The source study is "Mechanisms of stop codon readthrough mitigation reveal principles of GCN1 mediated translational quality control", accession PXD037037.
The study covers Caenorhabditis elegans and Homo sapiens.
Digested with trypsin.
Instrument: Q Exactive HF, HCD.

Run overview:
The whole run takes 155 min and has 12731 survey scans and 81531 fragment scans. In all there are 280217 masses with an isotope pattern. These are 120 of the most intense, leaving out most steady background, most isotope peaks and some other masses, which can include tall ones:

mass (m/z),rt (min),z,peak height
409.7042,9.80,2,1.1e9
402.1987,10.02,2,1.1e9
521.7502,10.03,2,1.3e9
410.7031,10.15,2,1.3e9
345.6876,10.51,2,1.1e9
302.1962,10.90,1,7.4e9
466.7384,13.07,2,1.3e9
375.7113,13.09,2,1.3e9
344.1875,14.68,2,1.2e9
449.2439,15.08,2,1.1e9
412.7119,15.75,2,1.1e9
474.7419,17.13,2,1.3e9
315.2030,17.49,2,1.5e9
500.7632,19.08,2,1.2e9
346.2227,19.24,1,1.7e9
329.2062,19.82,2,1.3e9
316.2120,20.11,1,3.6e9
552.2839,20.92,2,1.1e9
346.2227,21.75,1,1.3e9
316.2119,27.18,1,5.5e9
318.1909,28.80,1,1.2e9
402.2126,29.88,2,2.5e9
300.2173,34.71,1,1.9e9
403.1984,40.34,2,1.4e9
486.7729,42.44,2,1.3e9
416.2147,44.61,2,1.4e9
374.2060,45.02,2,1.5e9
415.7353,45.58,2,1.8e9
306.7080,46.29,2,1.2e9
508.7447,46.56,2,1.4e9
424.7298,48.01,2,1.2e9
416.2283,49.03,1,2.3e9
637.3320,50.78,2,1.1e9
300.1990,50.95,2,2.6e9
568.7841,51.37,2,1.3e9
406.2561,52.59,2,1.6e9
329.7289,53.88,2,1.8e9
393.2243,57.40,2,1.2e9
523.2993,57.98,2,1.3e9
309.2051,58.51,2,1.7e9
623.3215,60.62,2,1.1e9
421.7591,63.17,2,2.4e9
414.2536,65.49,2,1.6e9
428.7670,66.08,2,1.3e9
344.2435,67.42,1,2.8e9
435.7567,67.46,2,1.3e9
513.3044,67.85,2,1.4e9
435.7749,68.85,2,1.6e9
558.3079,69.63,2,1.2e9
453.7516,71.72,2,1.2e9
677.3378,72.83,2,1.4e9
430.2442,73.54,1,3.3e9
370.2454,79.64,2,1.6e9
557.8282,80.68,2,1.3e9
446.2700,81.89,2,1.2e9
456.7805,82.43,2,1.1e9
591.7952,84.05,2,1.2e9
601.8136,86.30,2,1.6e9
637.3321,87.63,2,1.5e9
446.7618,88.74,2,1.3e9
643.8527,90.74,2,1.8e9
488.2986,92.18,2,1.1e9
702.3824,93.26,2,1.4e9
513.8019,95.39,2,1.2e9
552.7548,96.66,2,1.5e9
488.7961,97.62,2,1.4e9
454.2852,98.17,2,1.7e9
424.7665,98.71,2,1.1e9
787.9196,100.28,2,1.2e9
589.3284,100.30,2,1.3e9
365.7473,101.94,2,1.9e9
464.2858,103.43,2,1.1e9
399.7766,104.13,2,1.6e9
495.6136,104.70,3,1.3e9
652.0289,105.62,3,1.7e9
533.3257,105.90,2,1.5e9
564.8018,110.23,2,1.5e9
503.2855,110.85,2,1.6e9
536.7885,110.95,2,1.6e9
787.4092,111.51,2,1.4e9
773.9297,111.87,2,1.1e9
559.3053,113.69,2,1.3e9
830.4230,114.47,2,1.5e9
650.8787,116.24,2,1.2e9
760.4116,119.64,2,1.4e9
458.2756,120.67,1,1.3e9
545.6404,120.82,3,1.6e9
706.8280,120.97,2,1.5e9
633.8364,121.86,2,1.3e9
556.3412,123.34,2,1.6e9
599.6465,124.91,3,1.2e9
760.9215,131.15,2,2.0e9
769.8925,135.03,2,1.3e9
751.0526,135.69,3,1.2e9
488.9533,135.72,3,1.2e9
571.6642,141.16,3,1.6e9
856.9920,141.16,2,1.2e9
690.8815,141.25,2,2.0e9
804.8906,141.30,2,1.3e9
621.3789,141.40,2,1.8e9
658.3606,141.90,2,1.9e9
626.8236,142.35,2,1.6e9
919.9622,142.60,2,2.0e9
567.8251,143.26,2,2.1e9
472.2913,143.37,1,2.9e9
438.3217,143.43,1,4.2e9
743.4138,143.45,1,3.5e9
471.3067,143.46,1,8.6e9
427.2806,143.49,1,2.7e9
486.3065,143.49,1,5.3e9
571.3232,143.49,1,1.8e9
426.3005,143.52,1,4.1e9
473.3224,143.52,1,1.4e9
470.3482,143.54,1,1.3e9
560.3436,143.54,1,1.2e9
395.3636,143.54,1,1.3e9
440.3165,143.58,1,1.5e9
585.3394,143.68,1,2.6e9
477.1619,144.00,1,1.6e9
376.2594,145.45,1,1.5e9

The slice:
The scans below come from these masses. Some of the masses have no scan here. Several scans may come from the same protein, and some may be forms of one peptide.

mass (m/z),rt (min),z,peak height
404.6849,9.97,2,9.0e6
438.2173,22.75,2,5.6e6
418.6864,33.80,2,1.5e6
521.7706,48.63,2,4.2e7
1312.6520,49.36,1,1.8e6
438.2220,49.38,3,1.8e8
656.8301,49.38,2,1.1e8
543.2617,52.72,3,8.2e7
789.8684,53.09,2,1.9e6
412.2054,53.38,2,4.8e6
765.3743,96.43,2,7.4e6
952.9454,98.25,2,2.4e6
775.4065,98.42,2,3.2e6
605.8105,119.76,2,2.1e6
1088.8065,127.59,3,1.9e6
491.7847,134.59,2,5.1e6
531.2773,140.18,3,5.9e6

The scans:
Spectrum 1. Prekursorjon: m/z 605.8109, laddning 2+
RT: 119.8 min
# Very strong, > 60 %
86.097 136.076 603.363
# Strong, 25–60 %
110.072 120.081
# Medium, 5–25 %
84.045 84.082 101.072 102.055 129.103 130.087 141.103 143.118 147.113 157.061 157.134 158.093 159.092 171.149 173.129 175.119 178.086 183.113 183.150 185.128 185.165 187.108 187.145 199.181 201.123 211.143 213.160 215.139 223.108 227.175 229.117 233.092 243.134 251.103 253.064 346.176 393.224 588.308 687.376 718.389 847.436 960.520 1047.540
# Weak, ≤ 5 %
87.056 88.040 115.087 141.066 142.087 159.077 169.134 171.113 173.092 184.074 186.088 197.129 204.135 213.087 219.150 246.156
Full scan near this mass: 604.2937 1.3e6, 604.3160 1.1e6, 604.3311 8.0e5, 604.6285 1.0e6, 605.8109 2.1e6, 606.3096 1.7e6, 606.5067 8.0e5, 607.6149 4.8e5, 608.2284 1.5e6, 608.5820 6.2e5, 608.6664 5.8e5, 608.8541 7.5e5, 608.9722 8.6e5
Top hit: YSLEDPIFAR
Reliability: confident
Interpreted peaks:
mz,ion
84.045,immonium E-H2O
86.097,immonium L/I
88.040,immonium D
102.055,immonium E
120.081,immonium F
136.076,immonium Y
158.093,y1-NH3
173.129,int(SL-CO)
175.119,y1
183.113,int(SL-H2O)
183.150,int(PI-CO)
201.123,int(SL)
211.143,int(PI)
213.087,int(DP)
215.139,int(LE-CO)
223.108,a2
233.092,b2-H2O
243.134,int(LE)
246.156,y2
251.103,b2
346.176,b3-H2O
393.224,y3
603.363,y5
718.389,y6
847.436,y7
960.520,y8
1047.540,y9

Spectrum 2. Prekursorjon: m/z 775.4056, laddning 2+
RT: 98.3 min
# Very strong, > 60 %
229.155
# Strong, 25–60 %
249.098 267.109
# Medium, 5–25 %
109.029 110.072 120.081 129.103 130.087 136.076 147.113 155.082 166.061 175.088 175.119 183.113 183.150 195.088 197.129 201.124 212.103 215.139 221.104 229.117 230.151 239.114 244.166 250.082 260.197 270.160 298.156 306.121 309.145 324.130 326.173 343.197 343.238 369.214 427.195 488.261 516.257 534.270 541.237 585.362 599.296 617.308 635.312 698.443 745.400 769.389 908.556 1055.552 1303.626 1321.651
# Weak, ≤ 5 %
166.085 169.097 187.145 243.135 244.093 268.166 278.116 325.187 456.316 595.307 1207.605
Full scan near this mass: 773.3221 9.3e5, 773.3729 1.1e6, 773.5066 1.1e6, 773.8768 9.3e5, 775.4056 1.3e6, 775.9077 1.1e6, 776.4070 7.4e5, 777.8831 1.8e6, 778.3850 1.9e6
Top hit: EHGPLTKW(+15.99)IENPI
Reliability: leaning
Interpreted peaks:
mz,ion
110.072,immonium H
155.082,int(GP)
187.145,int(LT-CO)
195.088,int(HG)
197.129,int(LT-H2O)
212.103,int(NP)
215.139,int(LT)
229.155,y2
230.151,int(TK)
239.114,a2
243.135,int(IE)
244.093,int(EN)
249.098,b2-H2O
267.109,b2
268.166,int(GPL)
306.121,b3-H2O
324.130,b3
325.187,y3-H2O
326.173,y3-NH3
343.197,y3
369.214,int(GPLT)
516.257,b5-H2O
534.270,b5
595.307,b10-H2O++
617.308,b6-H2O
635.312,b6
745.400,b7-H2O
769.389,y6-H2O
1207.605,b10
1321.651,b11

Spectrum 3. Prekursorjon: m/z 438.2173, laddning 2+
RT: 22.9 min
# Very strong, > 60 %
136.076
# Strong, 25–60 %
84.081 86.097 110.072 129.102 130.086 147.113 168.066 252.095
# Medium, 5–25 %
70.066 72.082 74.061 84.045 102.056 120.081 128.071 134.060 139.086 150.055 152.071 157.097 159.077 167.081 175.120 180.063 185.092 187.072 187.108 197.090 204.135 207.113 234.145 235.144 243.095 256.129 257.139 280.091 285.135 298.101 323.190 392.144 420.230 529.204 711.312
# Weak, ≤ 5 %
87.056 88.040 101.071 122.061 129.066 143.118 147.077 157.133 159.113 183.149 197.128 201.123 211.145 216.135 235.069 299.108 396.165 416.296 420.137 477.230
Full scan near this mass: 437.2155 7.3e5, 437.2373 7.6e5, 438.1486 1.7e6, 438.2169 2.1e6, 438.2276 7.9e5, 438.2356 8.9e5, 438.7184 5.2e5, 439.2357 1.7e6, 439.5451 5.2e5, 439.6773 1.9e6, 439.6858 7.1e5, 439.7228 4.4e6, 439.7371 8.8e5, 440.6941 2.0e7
Top hit: HFEDISK
Reliability: confident
Interpreted peaks:
mz,ion
84.045,immonium E-H2O
84.081,immonium K-NH3
86.097,immonium L/I
88.040,immonium D
102.056,immonium E
110.072,immonium H
120.081,immonium F
129.102,y1-H2O
130.086,y1-NH3
147.113,y1
216.135,y2-H2O
234.145,y2
257.139,a2
285.135,b2
392.144,int(FED)
396.165,b3-H2O
529.204,b4
711.312,b6-H2O

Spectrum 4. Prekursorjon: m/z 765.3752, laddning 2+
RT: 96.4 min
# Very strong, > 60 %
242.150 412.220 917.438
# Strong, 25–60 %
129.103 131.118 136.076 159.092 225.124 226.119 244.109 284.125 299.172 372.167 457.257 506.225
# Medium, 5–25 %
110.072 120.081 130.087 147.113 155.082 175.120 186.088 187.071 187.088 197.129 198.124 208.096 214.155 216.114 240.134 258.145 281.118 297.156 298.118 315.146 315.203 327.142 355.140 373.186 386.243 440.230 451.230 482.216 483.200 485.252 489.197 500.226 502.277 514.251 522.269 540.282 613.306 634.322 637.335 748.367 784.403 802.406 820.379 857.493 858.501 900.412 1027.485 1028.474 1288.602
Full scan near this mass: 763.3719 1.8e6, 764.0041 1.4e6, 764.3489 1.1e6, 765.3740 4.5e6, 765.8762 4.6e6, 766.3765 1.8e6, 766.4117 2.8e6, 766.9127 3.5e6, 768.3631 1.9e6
Top hit: IQGWQPGEKPQFD
Reliability: confident
Interpreted peaks:
mz,ion
120.081,immonium F
155.082,int(PG)
159.092,immonium W
186.088,int(QG)
187.071,int(GE)
198.124,int(QP-CO)
214.155,a2
216.114,int(GW-CO)
225.124,b2-NH3
226.119,int(QP)
240.134,int(EK-H2O)
242.150,b2
244.109,int(GW)
258.145,int(EK)
284.125,int(PGE)
299.172,b3
315.146,int(WQ)
372.167,int(QGW)
373.186,int(PQF)
412.220,int(PGEK)
457.257,a4
485.252,b4
489.197,y4-NH3
500.226,int(QGWQ)
506.225,y4
514.251,y9-H2O++
613.306,b5
634.322,y5
637.335,int(PGEKPQ)
820.379,y7
900.412,y8-NH3
917.438,y8
1027.485,y9-H2O
1028.474,y9-NH3
1288.602,y11

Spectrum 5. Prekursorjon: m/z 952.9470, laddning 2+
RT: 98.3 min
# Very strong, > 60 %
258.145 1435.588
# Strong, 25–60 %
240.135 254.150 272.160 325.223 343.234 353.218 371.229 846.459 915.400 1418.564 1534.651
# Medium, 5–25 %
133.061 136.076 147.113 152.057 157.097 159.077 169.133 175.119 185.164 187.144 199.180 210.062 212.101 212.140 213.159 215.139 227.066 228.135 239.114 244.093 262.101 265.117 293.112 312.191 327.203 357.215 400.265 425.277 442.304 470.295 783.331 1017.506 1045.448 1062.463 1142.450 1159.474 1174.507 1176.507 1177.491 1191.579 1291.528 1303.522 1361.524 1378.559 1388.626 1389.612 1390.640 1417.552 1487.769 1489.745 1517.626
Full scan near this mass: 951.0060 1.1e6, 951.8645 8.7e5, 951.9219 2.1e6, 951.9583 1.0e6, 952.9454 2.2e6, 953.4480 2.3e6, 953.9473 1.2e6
Top hit: VGTLVGSDNFGNRYYEN
Reliability: confident
Interpreted peaks:
mz,ion
133.061,y1
136.076,immonium Y
157.097,b2
159.077,int(GT)
185.164,int(LV-CO)
187.144,int(TL-CO)
213.159,int(LV)
215.139,int(TL)
240.135,b3-H2O
244.093,y2-H2O
254.150,int(GTL-H2O)
258.145,b3
262.101,y2
265.117,int(YE-CO)
272.160,int(GTL)
293.112,int(YE)
343.234,a4
353.218,b4-H2O
357.215,int(LVGS)
371.229,b4
442.304,a5
470.295,b5
915.400,y7
1045.448,y8-NH3
1062.463,y8
1159.474,y9-NH3
1176.507,y9
1291.528,y10
1361.524,y11-NH3
1378.559,y11
1418.564,y12-NH3
1435.588,y12
1517.626,y13-NH3
1534.651,y13

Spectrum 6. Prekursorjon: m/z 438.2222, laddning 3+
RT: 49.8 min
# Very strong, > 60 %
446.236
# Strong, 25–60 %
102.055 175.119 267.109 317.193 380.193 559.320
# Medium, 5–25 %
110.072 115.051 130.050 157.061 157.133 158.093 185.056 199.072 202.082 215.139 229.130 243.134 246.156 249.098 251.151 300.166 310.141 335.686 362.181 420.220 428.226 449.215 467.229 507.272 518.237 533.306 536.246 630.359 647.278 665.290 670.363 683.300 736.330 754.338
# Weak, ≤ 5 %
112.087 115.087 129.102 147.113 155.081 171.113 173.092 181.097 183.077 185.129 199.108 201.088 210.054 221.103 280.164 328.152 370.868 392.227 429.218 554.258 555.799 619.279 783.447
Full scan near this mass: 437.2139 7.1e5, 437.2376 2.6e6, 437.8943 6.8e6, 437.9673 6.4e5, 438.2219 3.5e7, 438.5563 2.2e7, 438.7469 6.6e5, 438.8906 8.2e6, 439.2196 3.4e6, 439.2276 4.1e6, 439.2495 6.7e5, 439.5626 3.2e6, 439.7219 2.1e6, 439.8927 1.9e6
Top hit: EHLSSEALEAAR
Reliability: confident
Interpreted peaks:
mz,ion
102.055,a1
110.072,immonium H
112.087,immonium R-NH3
157.133,int(AL-CO)
158.093,y1-NH3
173.092,int(EA-CO)
175.119,y1
183.077,int(EA-H2O)
185.129,int(AL)
201.088,int(EA)
215.139,int(LE-CO)
229.130,y2-NH3
243.134,int(LE)
246.156,y2
249.098,b2-H2O
251.151,int(HL)
267.109,b2
280.164,y5++
300.166,y3-NH3
317.193,y3
362.181,b3-H2O
380.193,b3
428.226,y4-H2O
446.236,y4
449.215,b4-H2O
467.229,b4
536.246,b5-H2O
554.258,b5
559.320,y5
630.359,y6
665.290,b6-H2O
683.300,b6
736.330,b7-H2O
754.338,b7

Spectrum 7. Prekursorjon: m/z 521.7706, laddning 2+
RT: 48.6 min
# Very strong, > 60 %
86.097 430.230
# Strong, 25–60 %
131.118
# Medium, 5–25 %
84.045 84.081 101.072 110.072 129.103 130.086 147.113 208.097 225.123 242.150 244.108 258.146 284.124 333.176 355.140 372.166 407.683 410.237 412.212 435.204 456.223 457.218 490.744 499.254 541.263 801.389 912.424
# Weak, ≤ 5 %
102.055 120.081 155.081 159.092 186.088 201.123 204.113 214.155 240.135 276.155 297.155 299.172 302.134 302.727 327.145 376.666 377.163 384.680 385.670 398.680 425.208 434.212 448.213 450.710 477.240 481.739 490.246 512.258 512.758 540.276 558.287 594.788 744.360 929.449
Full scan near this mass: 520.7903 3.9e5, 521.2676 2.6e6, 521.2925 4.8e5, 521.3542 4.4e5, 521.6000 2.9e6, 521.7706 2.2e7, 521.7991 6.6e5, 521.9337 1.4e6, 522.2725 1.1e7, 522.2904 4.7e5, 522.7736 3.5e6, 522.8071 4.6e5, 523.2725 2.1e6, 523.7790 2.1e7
Relative to scan 4, the neutral mass is about 487.21 Da lighter. Shared peaks include that scan's b2 and b3. Moved by the same mass: scan 4's y5 to 147.113 (y1 here), y7 to 333.176 (y3 here), y8 to 430.230 (y4 here), y11 to 801.389 (y7 here).
Top hit: IQGWQPGEK
Reliability: confident
Interpreted peaks:
mz,ion
84.045,immonium E-H2O
84.081,immonium K-NH3
86.097,immonium L/I
101.072,immonium Q
102.055,immonium E
129.103,y1-H2O
130.086,y1-NH3
147.113,y1
155.081,int(PG)
159.092,immonium W
186.088,int(QG)
214.155,a2
225.123,b2-NH3
242.150,b2
244.108,int(GW)
258.146,y2-H2O
276.155,y2
284.124,int(PGE)
299.172,b3
333.176,y3
372.166,int(QGW)
430.230,y4
456.223,y8-H2O++
512.758,p-H2O++
540.276,y5-H2O
541.263,y5-NH3
558.287,y5
744.360,y6
801.389,y7
912.424,y8-NH3
929.449,y8

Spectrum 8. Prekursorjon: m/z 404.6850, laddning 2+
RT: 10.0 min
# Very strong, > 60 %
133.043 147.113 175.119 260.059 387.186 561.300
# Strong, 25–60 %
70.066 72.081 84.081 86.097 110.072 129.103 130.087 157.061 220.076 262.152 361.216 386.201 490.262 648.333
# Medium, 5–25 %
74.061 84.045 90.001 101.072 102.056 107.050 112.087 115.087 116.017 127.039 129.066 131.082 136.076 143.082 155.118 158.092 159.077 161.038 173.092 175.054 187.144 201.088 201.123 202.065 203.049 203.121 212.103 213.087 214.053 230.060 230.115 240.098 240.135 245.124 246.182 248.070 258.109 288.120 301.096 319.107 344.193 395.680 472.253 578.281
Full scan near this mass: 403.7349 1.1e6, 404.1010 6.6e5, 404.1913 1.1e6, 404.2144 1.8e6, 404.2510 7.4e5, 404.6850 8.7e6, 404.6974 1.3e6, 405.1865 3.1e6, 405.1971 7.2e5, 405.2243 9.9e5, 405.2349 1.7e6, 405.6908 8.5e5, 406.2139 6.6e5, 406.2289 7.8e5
Top hit: C(+57.02)SAEVSR
Reliability: confident
Interpreted peaks:
mz,ion
72.081,immonium V
84.045,immonium E-H2O
102.056,immonium E
112.087,immonium R-NH3
133.043,a1
158.092,y1-NH3
175.119,y1
220.076,a2
230.060,b2-H2O
245.124,y2-NH3
248.070,b2
262.152,y2
288.120,int(SAE)
301.096,b3-H2O
319.107,b3
344.193,y3-NH3
361.216,y3
387.186,int(SAEV)
395.680,p-H2O++
472.253,y4-H2O
490.262,y4
561.300,y5
648.333,y6

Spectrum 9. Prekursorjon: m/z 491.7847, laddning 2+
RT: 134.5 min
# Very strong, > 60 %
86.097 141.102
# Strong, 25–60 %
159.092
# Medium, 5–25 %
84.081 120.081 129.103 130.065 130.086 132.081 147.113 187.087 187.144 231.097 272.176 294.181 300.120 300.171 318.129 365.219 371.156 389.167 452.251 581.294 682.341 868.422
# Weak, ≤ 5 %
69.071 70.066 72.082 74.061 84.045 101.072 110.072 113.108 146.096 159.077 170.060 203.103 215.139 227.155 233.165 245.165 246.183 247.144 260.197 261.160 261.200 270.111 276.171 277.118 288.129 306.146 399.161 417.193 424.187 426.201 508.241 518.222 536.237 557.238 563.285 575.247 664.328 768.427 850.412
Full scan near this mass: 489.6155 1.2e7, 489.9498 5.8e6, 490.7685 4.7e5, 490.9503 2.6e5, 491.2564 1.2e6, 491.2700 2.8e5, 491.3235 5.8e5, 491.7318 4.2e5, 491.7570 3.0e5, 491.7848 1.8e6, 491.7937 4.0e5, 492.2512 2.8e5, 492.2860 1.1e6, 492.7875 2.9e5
Top hit: TLFEFVVK
Reliability: fairly confident
Interpreted peaks:
mz,ion
72.082,immonium V
74.061,a1
84.045,immonium E-H2O
84.081,immonium K-NH3
86.097,immonium L/I
120.081,immonium F
129.103,y1-H2O
130.086,y1-NH3
147.113,y1
187.144,a2
215.139,b2
246.183,y2
424.187,int(FEF)
768.427,y6

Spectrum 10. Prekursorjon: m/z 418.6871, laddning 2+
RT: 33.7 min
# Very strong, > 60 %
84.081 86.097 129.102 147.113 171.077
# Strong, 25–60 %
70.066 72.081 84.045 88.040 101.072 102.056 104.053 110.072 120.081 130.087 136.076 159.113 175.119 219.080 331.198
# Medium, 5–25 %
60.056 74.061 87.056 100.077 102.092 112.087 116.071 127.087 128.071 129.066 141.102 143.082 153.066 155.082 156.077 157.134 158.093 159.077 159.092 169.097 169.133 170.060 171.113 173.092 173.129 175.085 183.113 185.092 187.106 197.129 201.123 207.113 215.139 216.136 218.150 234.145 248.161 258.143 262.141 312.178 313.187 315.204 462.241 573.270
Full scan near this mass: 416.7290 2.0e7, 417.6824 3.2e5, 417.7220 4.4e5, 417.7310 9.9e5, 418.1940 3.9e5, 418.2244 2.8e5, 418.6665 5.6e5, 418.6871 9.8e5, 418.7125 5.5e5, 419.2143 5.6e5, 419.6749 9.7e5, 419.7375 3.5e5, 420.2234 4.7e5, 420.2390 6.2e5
Top hit: DMQMPSK
Reliability: leaning
Interpreted peaks:
mz,ion
70.066,immonium P
84.045,immonium Q-NH3
84.081,immonium K-NH3
88.040,a1
101.072,immonium Q
104.053,immonium M
129.102,y1-H2O
130.087,y1-NH3
147.113,y1
216.136,y2-H2O
219.080,a2
234.145,y2
313.187,y3-H2O
331.198,y3
462.241,y4
573.270,y5-NH3

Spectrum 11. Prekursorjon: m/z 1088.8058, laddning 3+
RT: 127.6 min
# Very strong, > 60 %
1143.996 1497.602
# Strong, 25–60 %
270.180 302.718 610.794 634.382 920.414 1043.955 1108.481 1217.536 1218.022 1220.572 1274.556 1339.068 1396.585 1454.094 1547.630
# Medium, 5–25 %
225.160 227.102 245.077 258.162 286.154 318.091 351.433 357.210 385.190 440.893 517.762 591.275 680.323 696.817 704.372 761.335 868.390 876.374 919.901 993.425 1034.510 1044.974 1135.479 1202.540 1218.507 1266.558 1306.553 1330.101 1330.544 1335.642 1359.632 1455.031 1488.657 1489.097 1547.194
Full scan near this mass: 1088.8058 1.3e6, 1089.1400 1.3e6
Top hit: GLVSDDENFAETFSTEEGDGEGGGGGDFVGRR with an M+1 precursor
Reliability: confident
Interpreted peaks:
mz,ion
245.077,int(DE)
270.180,b3
318.091,int(SDD)
357.210,b4
517.762,y11++
610.794,y13++
634.382,y5
696.817,y15++
761.335,y16++
876.374,y18++
919.901,y19++
993.425,y20++
1034.510,y11
1043.955,y21++
1108.481,y22++
1135.479,y23-NH3++
1143.996,y23++
1217.536,y24++
1220.572,y13
1274.556,y25++
1330.544,y26-NH3++
1339.068,y26++
1396.585,y27++
1454.094,y28++
1489.097,y29-NH3++
1497.602,y29++

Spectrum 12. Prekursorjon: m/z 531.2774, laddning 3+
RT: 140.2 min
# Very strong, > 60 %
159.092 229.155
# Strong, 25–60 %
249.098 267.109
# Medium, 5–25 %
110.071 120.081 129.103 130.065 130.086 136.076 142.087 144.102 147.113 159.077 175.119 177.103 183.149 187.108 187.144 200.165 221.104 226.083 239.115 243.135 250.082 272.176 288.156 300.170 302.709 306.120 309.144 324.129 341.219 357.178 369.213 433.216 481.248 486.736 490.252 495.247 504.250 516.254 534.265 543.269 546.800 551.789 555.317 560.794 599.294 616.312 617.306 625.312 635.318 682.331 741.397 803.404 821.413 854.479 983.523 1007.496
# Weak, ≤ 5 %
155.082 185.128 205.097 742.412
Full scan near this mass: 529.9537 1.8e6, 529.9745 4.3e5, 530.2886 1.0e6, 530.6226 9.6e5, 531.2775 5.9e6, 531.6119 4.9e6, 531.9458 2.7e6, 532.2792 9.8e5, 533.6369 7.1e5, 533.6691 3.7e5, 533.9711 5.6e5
Top hit: EHGPLTK(+58.01)WIENPI
Reliability: leaning
Interpreted peaks:
mz,ion
110.071,immonium H
155.082,int(GP)
159.092,immonium W
229.155,y2
239.115,a2
243.135,int(IE)
249.098,b2-H2O
267.109,b2
272.176,int(WI-CO)
288.156,int(TK(+58.01))
300.170,int(WI)
306.120,b3-H2O
324.129,b3
357.178,int(IEN)
369.213,int(GPLT)
495.247,b8-H2O++
504.250,b8++
516.254,b5-H2O
534.265,b5
551.789,b9-H2O++
560.794,b9++
616.312,b10-H2O++
617.306,b6-H2O
625.312,b10++
635.318,b6
682.331,b11++
803.404,b7-H2O
821.413,b7
1007.496,b8

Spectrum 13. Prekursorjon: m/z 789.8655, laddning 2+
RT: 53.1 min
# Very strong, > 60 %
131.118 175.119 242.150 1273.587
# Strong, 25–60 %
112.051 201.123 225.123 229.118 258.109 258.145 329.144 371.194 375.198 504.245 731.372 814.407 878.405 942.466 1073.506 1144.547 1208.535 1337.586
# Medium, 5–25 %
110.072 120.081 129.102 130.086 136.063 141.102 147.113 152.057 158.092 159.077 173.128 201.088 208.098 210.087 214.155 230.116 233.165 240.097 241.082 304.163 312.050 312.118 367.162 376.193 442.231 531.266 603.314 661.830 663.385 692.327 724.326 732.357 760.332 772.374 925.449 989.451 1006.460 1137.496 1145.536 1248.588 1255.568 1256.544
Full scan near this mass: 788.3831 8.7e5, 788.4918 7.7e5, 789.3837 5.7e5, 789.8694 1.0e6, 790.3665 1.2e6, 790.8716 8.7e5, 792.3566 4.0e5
Top hit: IQEAMQM(+15.99)QVEAER
Reliability: confident
Interpreted peaks:
mz,ion
158.092,y1-NH3
175.119,y1
201.088,int(EA)
201.123,int(VE-CO)
214.155,a2
225.123,b2-NH3
229.118,int(VE)
230.116,int(QE-CO)
240.097,int(QE-H2O)
242.150,b2
258.109,int(QE)
304.163,y2
329.144,int(QEA)
371.194,b3
375.198,y3
442.231,b4
504.245,y4
603.314,y5
724.326,y12-H2O++
731.372,y6
814.407,y7-CH4SO
878.405,y7
942.466,y8-CH4SO
989.451,y8-NH3
1006.460,y8
1073.506,y9-CH4SO
1137.496,y9
1144.547,y10-CH4SO
1208.535,y10
1273.587,y11-CH4SO
1337.586,y11

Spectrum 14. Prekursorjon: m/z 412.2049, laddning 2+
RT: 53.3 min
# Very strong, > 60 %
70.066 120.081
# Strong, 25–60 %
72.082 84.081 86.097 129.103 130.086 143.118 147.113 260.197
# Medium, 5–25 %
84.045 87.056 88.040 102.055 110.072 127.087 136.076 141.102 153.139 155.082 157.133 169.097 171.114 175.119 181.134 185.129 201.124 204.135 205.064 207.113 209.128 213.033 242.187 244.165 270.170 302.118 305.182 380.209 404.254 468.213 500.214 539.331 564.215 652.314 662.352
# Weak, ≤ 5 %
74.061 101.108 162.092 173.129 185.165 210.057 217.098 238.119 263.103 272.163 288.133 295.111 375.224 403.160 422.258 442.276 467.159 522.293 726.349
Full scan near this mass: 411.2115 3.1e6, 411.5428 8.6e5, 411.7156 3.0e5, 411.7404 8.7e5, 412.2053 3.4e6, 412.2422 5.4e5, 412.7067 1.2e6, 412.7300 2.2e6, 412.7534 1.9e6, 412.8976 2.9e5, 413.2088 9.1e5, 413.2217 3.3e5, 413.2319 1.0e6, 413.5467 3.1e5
Top hit: PGM(+15.99)FDLK
Reliability: confident
Interpreted peaks:
mz,ion
70.066,immonium P
84.081,immonium K-NH3
86.097,immonium L/I
88.040,immonium D
101.108,immonium K
120.081,immonium F
127.087,a2
129.103,y1-H2O
130.086,y1-NH3
147.113,y1
155.082,b2
205.064,int(GM(+15.99))
238.119,b3-CH4SO
242.187,y2-H2O
260.197,y2
263.103,int(FD)
295.111,int(M(+15.99)F)
302.118,b3
375.224,y3
380.209,p-CH4SO++
467.159,int(GM(+15.99)FD)
500.214,b5-CH4SO
522.293,y4
564.215,b5
662.352,y6-CH4SO
726.349,y6

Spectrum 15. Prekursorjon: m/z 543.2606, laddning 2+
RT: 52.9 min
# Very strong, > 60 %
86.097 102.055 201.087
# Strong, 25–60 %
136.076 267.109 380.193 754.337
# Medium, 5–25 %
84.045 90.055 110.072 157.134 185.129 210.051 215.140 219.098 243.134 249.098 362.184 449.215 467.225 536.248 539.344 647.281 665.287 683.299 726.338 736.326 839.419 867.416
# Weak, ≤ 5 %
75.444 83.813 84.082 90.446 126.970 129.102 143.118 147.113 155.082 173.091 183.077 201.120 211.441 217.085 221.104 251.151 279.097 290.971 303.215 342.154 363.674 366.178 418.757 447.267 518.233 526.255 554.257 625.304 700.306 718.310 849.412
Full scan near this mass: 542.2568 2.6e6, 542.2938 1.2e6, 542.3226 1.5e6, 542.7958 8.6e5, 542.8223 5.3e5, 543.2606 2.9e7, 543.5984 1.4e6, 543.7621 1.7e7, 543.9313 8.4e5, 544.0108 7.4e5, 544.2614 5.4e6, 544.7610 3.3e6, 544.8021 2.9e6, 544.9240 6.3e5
Compared with scan 6, the neutral mass is about 227.14 Da lighter. Shared peaks include scan 6's b2, b3, b4, b5, b6 and b7. Moved by the same mass: that scan's y3 to 90.055 (y1 here), y4 to 219.098 (y2 here).
Top hit: EHLSSEALEA
Reliability: confident
Interpreted peaks:
mz,ion
84.045,immonium E-H2O
86.097,immonium L/I
90.055,y1
102.055,a1
110.072,immonium H
157.134,int(AL-CO)
185.129,int(AL)
201.087,y2-H2O
215.140,int(LE-CO)
219.098,y2
243.134,int(LE)
249.098,b2-H2O
251.151,int(HL)
267.109,b2
342.154,b6++
362.184,b3-H2O
380.193,b3
449.215,b4-H2O
467.225,b4
536.248,b5-H2O
554.257,b5
665.287,b6-H2O
683.299,b6
726.338,a7
736.326,b7-H2O
754.337,b7
849.412,b8-H2O
867.416,b8

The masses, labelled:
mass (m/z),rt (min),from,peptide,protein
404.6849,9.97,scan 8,C(+57.02)SAEVSR,F14E5.2
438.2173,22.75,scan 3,HFEDISK,nath-10
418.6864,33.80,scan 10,DMQMPSK (uncertain),"stl-1, if the peptide is right"
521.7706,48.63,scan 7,IQGWQPGEK,ndua-12
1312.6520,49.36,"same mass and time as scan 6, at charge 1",EHLSSEALEAAR,rpl-10L
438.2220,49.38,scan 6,EHLSSEALEAAR,rpl-10L
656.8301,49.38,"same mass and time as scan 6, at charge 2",EHLSSEALEAAR,rpl-10L
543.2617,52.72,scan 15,EHLSSEALEA,rpl-10L
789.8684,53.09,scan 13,IQEAMQM(+15.99)QVEAER,stl-1
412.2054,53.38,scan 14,PGM(+15.99)FDLK,acbp-1
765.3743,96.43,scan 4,IQGWQPGEKPQFD,ndua-12
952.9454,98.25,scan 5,VGTLVGSDNFGNRYYEN,ndua-12
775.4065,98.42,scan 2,EHGPLTKW(+15.99)IENPI (uncertain),"rpl-10L, if the peptide is right"
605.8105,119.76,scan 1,YSLEDPIFAR,noa-1
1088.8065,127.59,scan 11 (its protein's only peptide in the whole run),GLVSDDENFAETFSTEEGDGEGGGGGDFVGRR with an M+1 precursor,ttm-1 (rests on one peptide)
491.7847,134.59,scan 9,TLFEFVVK,nath-10
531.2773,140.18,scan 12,EHGPLTK(+58.01)WIENPI (uncertain),"rpl-10L, if the peptide is right"

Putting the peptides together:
- Scans 3 and 9: 2 peptides of RNA cytidine acetyltransferase (nath-10, O01757). These scans cover residues 319-326 and 882-888 of its 1043 residues.
- Scans 4, 5 and 7: 3 peptides of Probable NADH dehydrogenase [ubiquinone] 1 alpha subcomplex subunit 12 (ndua-12, Q9N2W7). These scans cover residues 40-56 and 134-146 of its 146 residues.
- Scans 6 and 15: 2 peptides of Large ribosomal subunit protein uL16 (rpl-10L, Q09533). These scans cover residues 58-69 of its 214 residues. Scans 2 and 12 may belong here too.